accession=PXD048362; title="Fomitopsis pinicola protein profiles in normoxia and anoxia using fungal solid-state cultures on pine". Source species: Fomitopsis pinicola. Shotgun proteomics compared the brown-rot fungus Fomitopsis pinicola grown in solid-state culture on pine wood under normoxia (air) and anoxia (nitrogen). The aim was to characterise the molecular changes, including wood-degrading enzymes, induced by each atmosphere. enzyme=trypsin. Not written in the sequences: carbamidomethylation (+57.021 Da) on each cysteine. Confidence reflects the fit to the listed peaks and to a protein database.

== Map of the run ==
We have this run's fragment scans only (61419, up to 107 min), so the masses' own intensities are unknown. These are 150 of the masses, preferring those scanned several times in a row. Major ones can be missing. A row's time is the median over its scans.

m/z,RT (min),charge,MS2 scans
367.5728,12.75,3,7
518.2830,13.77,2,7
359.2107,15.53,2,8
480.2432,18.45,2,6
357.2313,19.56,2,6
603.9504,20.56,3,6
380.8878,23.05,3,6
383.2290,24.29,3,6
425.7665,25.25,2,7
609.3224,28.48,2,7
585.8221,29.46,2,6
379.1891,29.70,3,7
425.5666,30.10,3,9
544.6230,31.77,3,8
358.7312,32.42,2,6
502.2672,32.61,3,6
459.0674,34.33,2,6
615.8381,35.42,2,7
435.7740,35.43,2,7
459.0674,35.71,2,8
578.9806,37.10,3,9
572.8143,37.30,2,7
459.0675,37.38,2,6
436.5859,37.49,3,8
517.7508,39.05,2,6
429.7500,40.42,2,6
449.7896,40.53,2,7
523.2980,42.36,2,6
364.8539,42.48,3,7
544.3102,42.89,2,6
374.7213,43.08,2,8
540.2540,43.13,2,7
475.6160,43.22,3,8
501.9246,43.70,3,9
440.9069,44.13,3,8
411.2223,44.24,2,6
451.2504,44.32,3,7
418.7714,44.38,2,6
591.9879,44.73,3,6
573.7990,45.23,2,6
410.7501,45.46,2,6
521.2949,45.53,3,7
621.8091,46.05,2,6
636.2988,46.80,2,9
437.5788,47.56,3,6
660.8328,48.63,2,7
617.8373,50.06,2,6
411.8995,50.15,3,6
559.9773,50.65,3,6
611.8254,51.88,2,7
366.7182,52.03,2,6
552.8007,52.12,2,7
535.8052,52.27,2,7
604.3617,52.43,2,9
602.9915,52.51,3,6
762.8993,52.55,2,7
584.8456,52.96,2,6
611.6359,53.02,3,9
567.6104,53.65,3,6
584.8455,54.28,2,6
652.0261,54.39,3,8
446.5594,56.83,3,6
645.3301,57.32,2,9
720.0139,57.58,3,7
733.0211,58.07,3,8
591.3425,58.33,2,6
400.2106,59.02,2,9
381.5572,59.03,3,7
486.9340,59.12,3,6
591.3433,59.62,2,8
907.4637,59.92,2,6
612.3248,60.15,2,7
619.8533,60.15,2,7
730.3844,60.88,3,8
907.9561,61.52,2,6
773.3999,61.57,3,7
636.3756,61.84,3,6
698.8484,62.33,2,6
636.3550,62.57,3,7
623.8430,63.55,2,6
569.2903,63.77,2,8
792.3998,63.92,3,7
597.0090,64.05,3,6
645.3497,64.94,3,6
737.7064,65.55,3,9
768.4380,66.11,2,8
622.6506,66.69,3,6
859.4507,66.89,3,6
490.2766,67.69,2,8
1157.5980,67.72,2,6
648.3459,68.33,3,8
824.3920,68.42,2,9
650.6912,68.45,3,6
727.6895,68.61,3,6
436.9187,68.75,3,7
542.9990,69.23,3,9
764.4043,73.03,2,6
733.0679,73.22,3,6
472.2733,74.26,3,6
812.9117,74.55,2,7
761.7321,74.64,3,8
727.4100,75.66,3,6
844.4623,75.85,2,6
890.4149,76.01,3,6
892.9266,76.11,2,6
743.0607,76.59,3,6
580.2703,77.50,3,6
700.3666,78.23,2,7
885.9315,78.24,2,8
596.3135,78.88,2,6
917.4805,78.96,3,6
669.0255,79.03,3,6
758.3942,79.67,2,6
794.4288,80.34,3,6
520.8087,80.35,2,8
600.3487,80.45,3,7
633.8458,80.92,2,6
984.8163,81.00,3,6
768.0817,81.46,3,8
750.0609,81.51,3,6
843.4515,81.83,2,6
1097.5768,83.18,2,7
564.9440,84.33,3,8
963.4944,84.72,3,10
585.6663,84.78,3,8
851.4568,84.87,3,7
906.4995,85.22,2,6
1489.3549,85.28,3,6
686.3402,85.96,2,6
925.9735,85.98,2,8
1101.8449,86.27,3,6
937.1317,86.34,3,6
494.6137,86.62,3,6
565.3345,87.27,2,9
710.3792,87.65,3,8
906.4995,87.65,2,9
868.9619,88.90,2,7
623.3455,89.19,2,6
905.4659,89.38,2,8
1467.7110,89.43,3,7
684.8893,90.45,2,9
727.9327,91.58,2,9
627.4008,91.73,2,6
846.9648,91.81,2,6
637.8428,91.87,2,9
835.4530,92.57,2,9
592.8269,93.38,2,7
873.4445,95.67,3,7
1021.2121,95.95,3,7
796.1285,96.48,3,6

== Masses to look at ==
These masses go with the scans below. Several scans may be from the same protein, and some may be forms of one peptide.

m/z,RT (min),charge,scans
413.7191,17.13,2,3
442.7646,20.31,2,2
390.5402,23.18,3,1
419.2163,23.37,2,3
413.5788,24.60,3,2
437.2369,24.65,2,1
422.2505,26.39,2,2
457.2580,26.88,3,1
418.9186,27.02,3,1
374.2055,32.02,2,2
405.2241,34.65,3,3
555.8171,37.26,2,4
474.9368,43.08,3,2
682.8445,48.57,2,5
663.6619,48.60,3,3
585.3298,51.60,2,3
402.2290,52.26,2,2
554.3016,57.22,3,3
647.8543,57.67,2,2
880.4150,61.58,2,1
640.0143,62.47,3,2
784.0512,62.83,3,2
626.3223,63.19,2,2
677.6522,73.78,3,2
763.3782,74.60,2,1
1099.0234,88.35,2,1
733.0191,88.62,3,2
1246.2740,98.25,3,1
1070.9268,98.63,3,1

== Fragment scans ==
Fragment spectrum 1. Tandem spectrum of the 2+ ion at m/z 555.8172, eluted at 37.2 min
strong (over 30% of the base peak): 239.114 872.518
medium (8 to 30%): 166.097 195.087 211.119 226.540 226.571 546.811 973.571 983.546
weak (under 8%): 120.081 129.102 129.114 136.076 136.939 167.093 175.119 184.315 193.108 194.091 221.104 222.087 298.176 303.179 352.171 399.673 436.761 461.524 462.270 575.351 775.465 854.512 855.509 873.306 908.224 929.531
Ion assignments: y8 872.518 | b2 239.114 | p-H2O 2+ 546.811 | a2 211.119 | y9 973.571 | y1 175.119 | y7 775.465 | y5 575.351 | y4 462.270 | y8-H2O 854.512 | y8 2+ 436.761 | int PSI 298.176 | b2-H2O 221.104 | imm. R 129.114
Sequence: HTPSILSLSR [0.99]

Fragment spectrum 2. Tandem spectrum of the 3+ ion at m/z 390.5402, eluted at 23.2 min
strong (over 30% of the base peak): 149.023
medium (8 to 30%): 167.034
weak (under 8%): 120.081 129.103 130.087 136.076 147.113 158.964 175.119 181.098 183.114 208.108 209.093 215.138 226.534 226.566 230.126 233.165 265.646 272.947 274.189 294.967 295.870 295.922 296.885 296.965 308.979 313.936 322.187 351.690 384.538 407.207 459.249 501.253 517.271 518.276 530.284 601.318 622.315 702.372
Ion assignments: imm. F 120.081 | y3 2+ 230.126 | y1 175.119 | y4 530.284 | y2 322.187 | b2-NH3 209.093 | y3 459.249 | y6 702.372 | y5 601.318 | y4 2+ 265.646 | y7-H2O 2+ 407.207 | y6 2+ 351.690 | p-H2O 3+ 384.538 | b2-H2O 208.108 | b6-H2O 622.315
Sequence: QPIETAAHFR [0.99]

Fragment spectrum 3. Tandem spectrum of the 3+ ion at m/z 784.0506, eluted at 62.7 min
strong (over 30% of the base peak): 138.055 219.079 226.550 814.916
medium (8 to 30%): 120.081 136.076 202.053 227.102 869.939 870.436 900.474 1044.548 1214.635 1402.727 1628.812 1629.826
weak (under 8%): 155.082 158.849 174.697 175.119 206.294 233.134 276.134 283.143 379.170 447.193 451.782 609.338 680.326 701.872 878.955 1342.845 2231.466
Ion assignments: y15 2+ 814.916 | b2 219.079 | imm. F 120.081 | y9 1044.548 | y16-NH3 2+ 870.436 | imm. Y 136.076 | y15 13C 1629.826 | y15 1628.812 | y16-H2O 2+ 869.939 | int PE 227.102 | y11 1214.635 | y13 1402.727 | y1 175.119 | y5 609.338 | int FQ 276.134 | b4 447.193 | y13 2+ 701.872 | y16 2+ 878.955 | b2-CH4SO 155.082
Sequence: AM(+15.99)IDFQPESTGLGSYKGTYIR [0.90]

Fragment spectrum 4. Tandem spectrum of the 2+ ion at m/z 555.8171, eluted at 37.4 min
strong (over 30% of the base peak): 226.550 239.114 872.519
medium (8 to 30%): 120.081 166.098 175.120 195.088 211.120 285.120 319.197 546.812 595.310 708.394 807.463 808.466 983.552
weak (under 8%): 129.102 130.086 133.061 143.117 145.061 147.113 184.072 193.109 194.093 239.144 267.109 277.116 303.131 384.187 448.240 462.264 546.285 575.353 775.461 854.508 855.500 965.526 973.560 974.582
The same precursor as scan 1 and at about the same time. Shared peaks include scan 1's b2, y1, y4, y5, y7, y8 and y9.
Ion assignments: y8 872.519 | b2 239.114 | p-H2O 2+ 546.812 | a2 211.120 | y1 175.120 | y9 973.560 | y7 775.461 | y8-H2O 854.508 | y4 462.264 | y8-NH3 855.500 | y5 575.353
Sequence: HTPSILSLSR [0.99]
Probable second peptide in the scan: GSGTVIFETAK, charge 2, m/z 555.30; its peaks: b2 145.061 | y1 147.113 | b4 303.131 | y3 319.197 | y4 448.240 | y5 595.310 | y6 708.394 | y7 807.463 | y9 965.526

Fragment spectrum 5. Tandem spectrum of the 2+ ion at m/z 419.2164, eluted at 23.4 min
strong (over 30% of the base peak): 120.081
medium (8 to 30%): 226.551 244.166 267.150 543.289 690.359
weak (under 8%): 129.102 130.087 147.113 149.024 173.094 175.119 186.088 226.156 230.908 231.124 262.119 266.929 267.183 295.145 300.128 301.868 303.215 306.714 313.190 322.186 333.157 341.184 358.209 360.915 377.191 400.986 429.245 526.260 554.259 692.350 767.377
Ion assignments: imm. F 120.081 | y2 244.166 | y5 543.289 | a2 267.150 | y6 690.359 | y1-H2O 129.102 | y1 147.113 | y3 358.209 | y2-H2O 226.156 | y4 429.245 | int NA 186.088 | y5-NH3 526.260 | y3-NH3 341.184 | y1-NH3 130.087 | int FN 262.119 | b2 295.145 | int FNA 333.157
Sequence: FFNANPK [0.99]

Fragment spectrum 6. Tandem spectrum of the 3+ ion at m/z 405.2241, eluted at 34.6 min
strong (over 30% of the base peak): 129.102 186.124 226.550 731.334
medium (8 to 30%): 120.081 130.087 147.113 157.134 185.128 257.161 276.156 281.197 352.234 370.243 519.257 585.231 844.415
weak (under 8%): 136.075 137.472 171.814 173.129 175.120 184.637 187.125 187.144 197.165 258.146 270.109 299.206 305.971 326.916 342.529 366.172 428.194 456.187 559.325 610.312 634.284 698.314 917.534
Ion assignments: y1-H2O 129.102 | y6 731.334 | int GK 186.124 | b4 370.243 | y7 844.415 | a2 157.134 | y4 519.257 | y1 147.113 | int PDGWE 585.231 | int AGK 257.161 | b4-H2O 352.234 | y1-NH3 130.087 | y2 276.156 | b2 185.128 | int GKL 299.206 | int PDG 270.109 | y6 2+ 366.172 | int PDGW 456.187 | y2-H2O 258.146 | y5 634.284
Sequence: IAGKLPDGWEK [0.99]

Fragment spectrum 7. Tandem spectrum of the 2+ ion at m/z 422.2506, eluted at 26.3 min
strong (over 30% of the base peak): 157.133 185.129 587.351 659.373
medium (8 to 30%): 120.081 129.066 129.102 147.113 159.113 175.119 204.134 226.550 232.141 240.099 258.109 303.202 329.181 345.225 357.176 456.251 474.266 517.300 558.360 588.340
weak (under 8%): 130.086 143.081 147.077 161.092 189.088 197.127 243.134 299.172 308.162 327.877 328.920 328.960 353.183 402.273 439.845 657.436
Ion assignments: a2 157.133 | y7 659.373 | b2 185.129 | int AADV 357.176 | y3 303.202 | y6 588.340 | y2 204.134 | int AAD 258.109 | y1-H2O 129.102 | y1 147.113 | y5 517.300 | int AA 143.081 | y1-NH3 130.086 | y4 402.273
Sequence: ALAADVVGK [0.99]

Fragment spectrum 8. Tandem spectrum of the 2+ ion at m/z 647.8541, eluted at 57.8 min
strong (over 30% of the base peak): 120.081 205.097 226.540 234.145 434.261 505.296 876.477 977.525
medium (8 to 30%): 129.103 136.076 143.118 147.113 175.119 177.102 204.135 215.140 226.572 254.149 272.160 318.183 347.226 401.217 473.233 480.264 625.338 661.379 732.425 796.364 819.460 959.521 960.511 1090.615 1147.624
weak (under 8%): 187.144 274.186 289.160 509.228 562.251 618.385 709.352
Ion assignments: imm. F 120.081 | y9 876.477 | y10 977.525 | b2 205.097 | y5 505.296 | y4 434.261 | y2 234.145 | y8 819.460 | y12 1147.624 | y1-H2O 129.103 | int LT 215.140 | y1 147.113 | b3 318.183 | y7 732.425 | a2 177.102 | int GLT 272.160 | y10-NH3 960.511 | int GLT-H2O 254.149 | b4-H2O 401.217 | y3 347.226 | y11 1090.615 | y10-H2O 959.521 | y10-H2O 2+ 480.264 | int LT-CO 187.144 | y6 618.385
Sequence: FGLTGSNIASISK [0.99]

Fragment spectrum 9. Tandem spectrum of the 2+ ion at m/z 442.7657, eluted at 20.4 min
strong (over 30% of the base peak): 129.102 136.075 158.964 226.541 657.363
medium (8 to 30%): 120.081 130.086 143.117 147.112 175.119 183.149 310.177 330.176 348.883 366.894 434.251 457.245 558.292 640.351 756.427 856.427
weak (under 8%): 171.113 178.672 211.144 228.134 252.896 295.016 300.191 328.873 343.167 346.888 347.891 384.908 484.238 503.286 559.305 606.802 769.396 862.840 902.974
Ion assignments: y1-H2O 129.102 | imm. Y 136.075 | y5 657.363 | y1 147.112 | y6 756.427 | y1-NH3 130.086 | imm. F 120.081 | y2 310.177 | y4 558.292 | y3 457.245 | p-NH3 2+ 434.251 | int VVT 300.191 | b2-NH3 211.144
Sequence: KVVTFYK [0.99]

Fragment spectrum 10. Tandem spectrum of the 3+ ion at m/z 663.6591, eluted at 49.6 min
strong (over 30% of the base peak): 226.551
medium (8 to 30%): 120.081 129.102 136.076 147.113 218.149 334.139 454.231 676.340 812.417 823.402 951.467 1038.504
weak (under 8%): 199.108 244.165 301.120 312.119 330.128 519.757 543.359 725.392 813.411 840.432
Ion assignments: imm. F 120.081 | y10 1038.504 | y8 812.417 | b6 676.340 | y1-H2O 129.102 | imm. Y 136.076 | y1 147.113 | b7 823.402 | b8 951.467 | y4 454.231 | y3 2+ 199.108 | y7 725.392 | y10 2+ 519.757
Sequence: TKAM(+15.99)IDFQPESTGLGSYK [0.90]

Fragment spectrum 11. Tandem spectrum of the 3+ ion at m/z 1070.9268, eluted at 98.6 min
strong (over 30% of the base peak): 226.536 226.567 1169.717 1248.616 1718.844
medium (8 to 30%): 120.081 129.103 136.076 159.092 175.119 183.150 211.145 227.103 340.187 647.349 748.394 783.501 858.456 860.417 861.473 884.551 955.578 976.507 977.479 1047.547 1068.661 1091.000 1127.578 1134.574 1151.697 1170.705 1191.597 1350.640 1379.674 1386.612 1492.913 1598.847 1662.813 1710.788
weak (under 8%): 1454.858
Ion assignments: none made
Sequence: not identified

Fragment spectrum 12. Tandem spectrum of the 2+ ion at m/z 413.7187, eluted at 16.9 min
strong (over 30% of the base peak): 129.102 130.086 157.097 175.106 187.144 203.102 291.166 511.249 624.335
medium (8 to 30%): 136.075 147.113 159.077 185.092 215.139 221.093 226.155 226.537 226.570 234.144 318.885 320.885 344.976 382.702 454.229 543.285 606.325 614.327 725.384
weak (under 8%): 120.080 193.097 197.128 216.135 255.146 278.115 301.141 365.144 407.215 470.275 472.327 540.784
Ion assignments: y5 511.249 | y1-NH3 130.086 | y6 624.335 | a2 175.106 | b2 203.102 | y3 291.166 | int TI-CO 187.144 | y1-H2O 129.102 | y1 147.113 | y4 454.229 | b2-H2O 185.092 | imm. Y 136.075 | y7 725.384 | y2 234.144 | int TI 215.139 | int GY 221.093 | y6-H2O 606.325 | y2-H2O 216.135 | int GY-CO 193.097 | int GYG 278.115 | int TI-H2O 197.128 | int GYGS 365.144
Sequence: TTIGYGSK [0.99]

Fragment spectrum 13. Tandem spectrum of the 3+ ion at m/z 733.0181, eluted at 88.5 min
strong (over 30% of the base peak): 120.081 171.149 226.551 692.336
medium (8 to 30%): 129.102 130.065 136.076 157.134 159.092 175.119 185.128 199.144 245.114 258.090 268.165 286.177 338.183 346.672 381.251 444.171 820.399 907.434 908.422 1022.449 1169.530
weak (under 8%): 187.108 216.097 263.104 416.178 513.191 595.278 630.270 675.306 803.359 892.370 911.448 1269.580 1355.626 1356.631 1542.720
Ion assignments: y5 692.336 | a2 171.149 | imm. F 120.081 | y9 1169.530 | b2 199.144 | b3-H2O 268.165 | int PC 258.090 | y7 907.434 | y5 2+ 346.672 | y8 1022.449 | b3 286.177 | int PCW 444.171 | y2 338.183 | imm. W 159.092 | b4-H2O 381.251 | y6 820.399 | imm. Y 136.076 | y1 175.119 | int VS 187.108 | b8-H2O 911.448 | y5-NH3 675.306 | int PCWSV 630.270 | y4 595.278 | int FD 263.104 | y6-NH3 803.359 | y11 13C 1356.631 | y11 1355.626 | int SQ 216.097
Sequence: VVSLPCWSVFDSQPQEYR [0.99]

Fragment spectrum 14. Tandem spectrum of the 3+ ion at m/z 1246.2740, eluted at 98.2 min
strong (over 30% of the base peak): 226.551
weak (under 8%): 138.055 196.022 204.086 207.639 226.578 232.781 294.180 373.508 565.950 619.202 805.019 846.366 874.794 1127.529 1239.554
Ion assignments: none made
Sequence: unidentified

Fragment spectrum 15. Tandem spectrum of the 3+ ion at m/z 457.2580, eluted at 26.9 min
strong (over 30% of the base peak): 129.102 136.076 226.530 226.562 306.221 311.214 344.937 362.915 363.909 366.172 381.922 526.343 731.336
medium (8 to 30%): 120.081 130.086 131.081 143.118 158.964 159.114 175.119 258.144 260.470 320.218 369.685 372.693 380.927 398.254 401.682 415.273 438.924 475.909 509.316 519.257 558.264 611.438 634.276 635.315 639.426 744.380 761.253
Compared with scan 6, this peptide measures about 156.10 Da heavier. Recurring here: that scan's y4, y5, y6 and y6 2+. Shifted by that mass: that scan's b4 to 526.343 (b5 here).
Ion assignments: y1-H2O 129.102 | b5 526.343 | y6 731.336 | y6 2+ 366.172 | b6-H2O 2+ 311.214 | y4 519.257 | b6 2+ 320.218 | y5 634.276 | y1-NH3 130.086 | y2-H2O 258.144 | b4 398.254 | b5-NH3 509.316 | b6 639.426 | a6 611.438
Sequence: RIAGKLPDGWEK [0.90]

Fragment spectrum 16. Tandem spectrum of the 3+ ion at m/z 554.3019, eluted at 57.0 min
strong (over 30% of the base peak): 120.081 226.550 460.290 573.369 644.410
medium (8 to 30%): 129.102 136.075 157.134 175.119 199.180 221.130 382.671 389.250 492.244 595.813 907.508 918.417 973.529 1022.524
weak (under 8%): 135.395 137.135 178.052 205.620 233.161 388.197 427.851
Ion assignments: y6 644.410 | imm. F 120.081 | y4 460.290 | y5 573.369 | y1 175.119 | b8 918.417 | b4 492.244 | y9 973.529 | y3 389.250 | a2 221.130
Sequence: FTKDPVDDVAIATIR [0.99]

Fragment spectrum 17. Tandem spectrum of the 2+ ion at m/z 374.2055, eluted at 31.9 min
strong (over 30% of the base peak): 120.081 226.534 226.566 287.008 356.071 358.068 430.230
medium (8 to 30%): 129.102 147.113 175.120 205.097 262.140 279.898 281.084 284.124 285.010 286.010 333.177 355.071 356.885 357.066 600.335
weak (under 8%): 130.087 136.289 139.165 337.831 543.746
Ion assignments: imm. F 120.081 | y4 430.230 | y1-H2O 129.102 | y6 600.335 | y2 262.140 | y1 147.113 | b2 205.097 | int PAD 284.124 | y3 333.177 | y1-NH3 130.087
Sequence: FGLPADK [0.99]

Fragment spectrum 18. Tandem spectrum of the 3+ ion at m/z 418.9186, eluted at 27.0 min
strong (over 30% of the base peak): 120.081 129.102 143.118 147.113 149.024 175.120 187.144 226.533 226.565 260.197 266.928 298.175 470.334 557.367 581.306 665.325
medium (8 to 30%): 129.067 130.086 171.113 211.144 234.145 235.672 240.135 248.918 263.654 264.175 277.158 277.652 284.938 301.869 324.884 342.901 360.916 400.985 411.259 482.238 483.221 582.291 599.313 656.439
Ion assignments: b2-H2O 2+ 120.081 | y1-H2O 129.102 | y5 557.367 | y4 470.334 | y2 260.197 | int SPL 298.175 | y3 2+ 187.144 | b6-H2O 581.306 | y1 147.113 | b5-H2O 482.238 | b6-NH3 582.291 | b5-NH3 483.221 | y6 656.439 | b2-NH3 240.135 | y4 2+ 235.672 | b6 599.313 | y1-NH3 130.086 | int SPLI 411.259
Sequence: QKGGEVVSPLIK [0.98]

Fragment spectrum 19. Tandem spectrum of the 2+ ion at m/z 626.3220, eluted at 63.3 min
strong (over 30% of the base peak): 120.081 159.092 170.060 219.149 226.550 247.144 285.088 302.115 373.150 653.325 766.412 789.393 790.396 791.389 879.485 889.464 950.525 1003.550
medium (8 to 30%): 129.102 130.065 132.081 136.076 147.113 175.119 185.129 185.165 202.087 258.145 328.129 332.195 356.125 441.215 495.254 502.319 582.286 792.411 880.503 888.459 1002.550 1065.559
Ion assignments: imm. W 159.092 | y7 766.412 | y6 653.325 | b2 302.115 | b3 373.150 | y8 879.485 | y9 950.525 | y5 582.286 | y10 1065.559 | y3 332.195 | y1-H2O 129.102 | y4 495.254 | imm. Y 136.076 | y1 147.113 | y2-NH3 258.145
Sequence: WDALLASYGQK [0.99]

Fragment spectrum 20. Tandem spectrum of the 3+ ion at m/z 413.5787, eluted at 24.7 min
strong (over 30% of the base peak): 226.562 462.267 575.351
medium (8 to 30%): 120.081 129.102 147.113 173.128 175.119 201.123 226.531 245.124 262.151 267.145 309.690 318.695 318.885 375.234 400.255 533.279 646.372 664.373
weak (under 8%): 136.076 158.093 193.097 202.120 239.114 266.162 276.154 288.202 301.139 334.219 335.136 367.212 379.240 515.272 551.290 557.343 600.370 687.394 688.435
Relative to scan 1, the neutral mass is about 128.09 Da heavier. Shared peaks include scan 1's y1, y4 and y5. Shifted by that mass: scan 1's b2 to 367.212 (b3 here).
Ion assignments: y4 462.267 | y5 575.351 | y3 375.234 | y1 175.119 | b6 664.373 | b5-H2O 533.279 | y2 262.151 | b6-H2O 646.372 | int SI-CO 173.128 | int SI 201.123 | y2-NH3 245.124 | b5-H2O 2+ 267.145 | int HT 239.114 | b2 266.162 | b3 367.212 | b5 551.290 | y6 688.435 | y5-H2O 557.343 | y1-NH3 158.093 | b5 2+ 276.154
Sequence: KHTPSILSLSR [0.99]

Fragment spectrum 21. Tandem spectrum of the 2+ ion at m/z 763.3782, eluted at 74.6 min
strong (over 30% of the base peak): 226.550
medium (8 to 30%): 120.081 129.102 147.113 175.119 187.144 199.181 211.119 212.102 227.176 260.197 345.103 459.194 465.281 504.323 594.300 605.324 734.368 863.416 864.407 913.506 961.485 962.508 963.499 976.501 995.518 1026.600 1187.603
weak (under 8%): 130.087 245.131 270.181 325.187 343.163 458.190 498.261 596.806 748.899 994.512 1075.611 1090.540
Ion assignments: y7 863.416 | y6 734.368 | y10 1187.603 | y8 976.501 | y10 2+ 594.300 | y5 605.324 | y1 175.119 | y9 1090.540
Sequence: (-17.03)-QNLPNLEESTIER [0.99]

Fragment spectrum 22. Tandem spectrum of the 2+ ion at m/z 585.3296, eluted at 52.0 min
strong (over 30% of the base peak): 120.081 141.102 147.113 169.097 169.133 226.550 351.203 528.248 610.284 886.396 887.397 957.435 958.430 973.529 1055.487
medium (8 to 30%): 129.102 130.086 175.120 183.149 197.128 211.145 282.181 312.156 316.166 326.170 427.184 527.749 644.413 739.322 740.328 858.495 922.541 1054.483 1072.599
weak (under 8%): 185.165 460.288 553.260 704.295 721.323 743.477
Against scan 16, this peptide measures about 491.24 Da lighter. Recurring here: that scan's y1, y4, y6 and y9. Moved by the same mass: scan 16's b8 to 427.184 (b4 here).
Ion assignments: y9 973.529 | a2 169.133 | y6 644.413 | b2 197.128 | b4 427.184 | b3 312.156 | y10 1072.599 | y1 175.120 | y8 858.495 | y7 743.477 | y4 460.288
Sequence: PVDDVAIATIR [0.99]

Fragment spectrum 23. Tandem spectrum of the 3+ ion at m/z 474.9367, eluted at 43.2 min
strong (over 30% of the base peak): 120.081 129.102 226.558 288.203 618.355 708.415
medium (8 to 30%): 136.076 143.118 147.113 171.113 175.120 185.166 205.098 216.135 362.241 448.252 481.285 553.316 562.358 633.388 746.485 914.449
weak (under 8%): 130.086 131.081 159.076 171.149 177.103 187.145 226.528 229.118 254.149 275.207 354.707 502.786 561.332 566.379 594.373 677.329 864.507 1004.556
Compared with scan 8, this peptide measures about 128.09 Da heavier. Shared peaks include scan 8's b2 and y1. Shifted by that mass: that scan's y2 to 362.241 (y3 here), y4 to 562.358 (y5 here), y5 to 633.388 (y6 here), y6 to 746.485 (y7 here), y9 to 1004.556 (y10 here).
Ion assignments: imm. F 120.081 | y1-H2O 129.102 | y6 633.388 | y5 562.358 | y1 147.113 | b2 205.098 | y3 362.241 | y11 2+ 553.316 | y7 746.485 | a2 177.103 | y10 1004.556 | y10 2+ 502.786 | y2 275.207 | b7 677.329 | y1-NH3 130.086
Sequence: FGLTGSNIASISKK [0.99]
Probable second peptide in the scan: GVRPAINVGLSVSR, charge 3, m/z 475.62; its peaks: y1 175.120 | y4 448.252 | b6 594.373 | y6 618.355 | b7 708.415 | b9 864.507

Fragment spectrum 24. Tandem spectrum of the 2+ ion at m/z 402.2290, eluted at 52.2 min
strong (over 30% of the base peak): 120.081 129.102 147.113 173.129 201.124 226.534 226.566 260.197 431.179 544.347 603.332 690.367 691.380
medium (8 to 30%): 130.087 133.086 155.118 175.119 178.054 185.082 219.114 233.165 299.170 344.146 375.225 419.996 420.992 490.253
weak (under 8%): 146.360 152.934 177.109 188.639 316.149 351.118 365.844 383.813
Ion assignments: y6 690.367 | y2 260.197 | a2 173.129 | b2 201.124 | y5 603.332 | y1-H2O 129.102 | int SLDD 431.179 | y1 147.113 | int LDD 344.146 | y4 490.253 | y3 375.225 | y1-NH3 130.087 | int SLD 316.149
Sequence: LSLDDLK [0.98]

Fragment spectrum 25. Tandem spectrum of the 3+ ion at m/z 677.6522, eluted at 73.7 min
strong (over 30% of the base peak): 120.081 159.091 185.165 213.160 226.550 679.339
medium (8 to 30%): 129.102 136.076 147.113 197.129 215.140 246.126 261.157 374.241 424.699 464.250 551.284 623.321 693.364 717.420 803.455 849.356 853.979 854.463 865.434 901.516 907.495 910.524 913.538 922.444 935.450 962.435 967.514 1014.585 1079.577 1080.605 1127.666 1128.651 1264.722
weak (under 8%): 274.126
Ion assignments: imm. F 120.081 | y7 679.339 | imm. W 159.091 | y9 922.444 | b8 962.435 | b7 849.356 | imm. Y 136.076 | y5 551.284 | y1-H2O 129.102 | y1 147.113 | y8-NH3 2+ 424.699 | y4 464.250 | y8 865.434
Sequence: YSHEQFGLFGWGASGPYK [0.90]

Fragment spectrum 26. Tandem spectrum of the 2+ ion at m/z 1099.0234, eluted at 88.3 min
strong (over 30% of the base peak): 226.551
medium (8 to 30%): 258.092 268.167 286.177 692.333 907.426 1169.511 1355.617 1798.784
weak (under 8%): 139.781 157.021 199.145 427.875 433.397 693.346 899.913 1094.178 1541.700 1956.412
Same neutral mass as scan 13, in a different charge state and at about the same time. Shared peaks include scan 13's b2, b3, y5, y7, y9 and y11.
Ion assignments: y14 1798.784 | y9 1169.511 | y11 1355.617 | y7 907.426 | b3 286.177 | b3-H2O 268.167 | y5 692.333 | int PC 258.092 | y12 1541.700 | b2 199.145 | y14 2+ 899.913
Sequence: VVSLPCWSVFDSQPQEYR [0.90]

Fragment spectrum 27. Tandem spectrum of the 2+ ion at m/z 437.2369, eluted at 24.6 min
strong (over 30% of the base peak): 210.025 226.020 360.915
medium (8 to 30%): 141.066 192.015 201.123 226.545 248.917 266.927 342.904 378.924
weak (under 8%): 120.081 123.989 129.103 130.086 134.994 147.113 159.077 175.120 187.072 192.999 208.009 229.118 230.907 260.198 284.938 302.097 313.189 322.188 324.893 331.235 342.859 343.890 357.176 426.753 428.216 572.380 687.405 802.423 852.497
Ion assignments: y1-H2O 129.103 | b2 187.072 | a2 159.077 | y6 687.405 | y1 147.113 | y7 802.423 | y5 572.380 | b3 302.097 | y3 331.235 | y2 260.198 | y1-NH3 130.086
Sequence: ADDIQALK [0.90]

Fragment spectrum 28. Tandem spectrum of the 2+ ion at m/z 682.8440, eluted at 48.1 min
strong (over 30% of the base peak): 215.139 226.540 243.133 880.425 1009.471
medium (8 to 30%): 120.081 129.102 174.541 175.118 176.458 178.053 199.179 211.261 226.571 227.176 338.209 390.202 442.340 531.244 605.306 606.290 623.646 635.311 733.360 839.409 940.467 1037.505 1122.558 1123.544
Ion assignments: a2 215.139 | b2 243.133 | y7 880.425 | y8 1009.471 | y9 1122.558 | y6 733.360 | y1 175.118 | int LL-CO 199.179 | int LL 227.176 | b3-H2O 338.209 | y5 605.306 | y3 390.202 | imm. F 120.081
Sequence: ELLEFQNTQSR [0.99]

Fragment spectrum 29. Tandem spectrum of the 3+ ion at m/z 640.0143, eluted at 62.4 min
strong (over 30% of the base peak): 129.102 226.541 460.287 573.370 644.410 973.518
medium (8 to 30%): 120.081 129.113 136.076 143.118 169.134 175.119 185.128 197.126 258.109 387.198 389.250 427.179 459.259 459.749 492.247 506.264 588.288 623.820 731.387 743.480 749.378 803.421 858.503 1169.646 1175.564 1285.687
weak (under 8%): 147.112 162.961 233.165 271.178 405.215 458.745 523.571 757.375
Relative to scan 16, the neutral mass is about 257.14 Da heavier. The peaks in common include that scan's y1, y3, y4, y5, y6 and y9. Shifted by that mass: that scan's b4 to 749.378 (b6 here), b8 to 1175.564 (b10 here).
Ion assignments: y6 644.410 | y5 573.370 | y9 973.518 | y4 460.287 | y1 175.119 | imm. F 120.081 | b10 2+ 588.288 | y8 858.503 | y7 743.480 | y11 1169.646 | b6 749.378 | int AI 185.128 | int FTKD 492.247 | b4 506.264 | b10 1175.564 | y3 389.250 | imm. R 129.113 | int DPVD 427.179 | b3-H2O 387.198 | b3 405.215 | y2-NH3 271.178
Sequence: (+42.01)-SKFTKDPVDDVAIATIR [0.99]

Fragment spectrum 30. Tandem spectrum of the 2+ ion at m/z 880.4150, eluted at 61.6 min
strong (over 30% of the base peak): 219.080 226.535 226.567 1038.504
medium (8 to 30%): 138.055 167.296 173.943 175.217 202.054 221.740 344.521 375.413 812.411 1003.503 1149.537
Relative to scan 3, this peptide measures about 590.31 Da lighter. Shared peaks include that scan's b2. Shifted by that mass: that scan's y13 to 812.411 (y8 here), y15 to 1038.504 (y10 here).
Ion assignments: y10 1038.504 | b2 219.080 | y11-NH3 1149.537 | y8 812.411
Sequence: AM(+15.99)IDFQPESTGLGSYK [0.60]; or other [0.40]

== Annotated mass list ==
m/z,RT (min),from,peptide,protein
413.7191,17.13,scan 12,TTIGYGSK,Transketolase (S8EL82)
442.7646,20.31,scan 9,KVVTFYK,Transketolase (S8EL82)
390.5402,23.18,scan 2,QPIETAAHFR,Transketolase (S8EL82)
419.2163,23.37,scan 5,FFNANPK,Transketolase (S8EL82)
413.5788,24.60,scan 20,KHTPSILSLSR,Transketolase (S8EL82)
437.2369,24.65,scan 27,ADDIQALK,Transketolase (S8EL82)
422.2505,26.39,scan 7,ALAADVVGK,Transketolase (S8EL82)
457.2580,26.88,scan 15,RIAGKLPDGWEK,Transketolase (S8EL82)
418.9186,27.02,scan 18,QKGGEVVSPLIK,Transketolase (S8EL82)
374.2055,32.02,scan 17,FGLPADK,Transketolase (S8EL82)
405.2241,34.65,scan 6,IAGKLPDGWEK,Transketolase (S8EL82)
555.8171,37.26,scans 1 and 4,HTPSILSLSR,Transketolase (S8EL82)
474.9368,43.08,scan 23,FGLTGSNIASISKK,Transketolase (S8EL82)
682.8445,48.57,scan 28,ELLEFQNTQSR,YMC020W-like alpha/beta hydrolase domain-containing protein (S8DN67)
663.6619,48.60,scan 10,TKAM(+15.99)IDFQPESTGLGSYK,Transketolase (S8EL82)
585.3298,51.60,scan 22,PVDDVAIATIR,Transketolase (S8EL82)
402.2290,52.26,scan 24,LSLDDLK,Transketolase (S8EL82)
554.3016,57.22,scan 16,FTKDPVDDVAIATIR,Transketolase (S8EL82)
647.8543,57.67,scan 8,FGLTGSNIASISK,Transketolase (S8EL82)
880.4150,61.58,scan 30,AM(+15.99)IDFQPESTGLGSYK (uncertain),"Transketolase (S8EL82), if the peptide is right"
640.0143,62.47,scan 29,(+42.01)-SKFTKDPVDDVAIATIR,Transketolase (S8EL82)
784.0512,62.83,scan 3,AM(+15.99)IDFQPESTGLGSYKGTYIR,Transketolase (S8EL82)
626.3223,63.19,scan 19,WDALLASYGQK,Transketolase (S8EL82)
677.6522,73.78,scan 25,YSHEQFGLFGWGASGPYK,Transketolase (S8EL82)
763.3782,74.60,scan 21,(-17.03)-QNLPNLEESTIER,Transketolase (S8EL82)
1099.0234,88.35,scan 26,VVSLPCWSVFDSQPQEYR,Transketolase (S8EL82)
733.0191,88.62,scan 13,VVSLPCWSVFDSQPQEYR,Transketolase (S8EL82)
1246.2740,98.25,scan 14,unlabelled,-
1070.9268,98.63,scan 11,unlabelled,-

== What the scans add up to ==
- Scans 1, 2, 3, 4, 5, 6, 7, 8, 9, 10, 12, 13, 15, 16, 17, 18, 19, 20, 21, 22, 23, 24, 25, 26, 27 and 29: 24 peptides of Transketolase (FOMPIDRAFT_1056926, S8EL82, Fomitopsis schrenkii). These scans cover residues 2-27, 50-56, 88-94, 252-259, 273-280, 283-289, 315-325, 336-347, 394-416, 484-493, 520-543, 587-604, 628-645 and 651-682 of its 684 residues. Scan 30 may belong here too.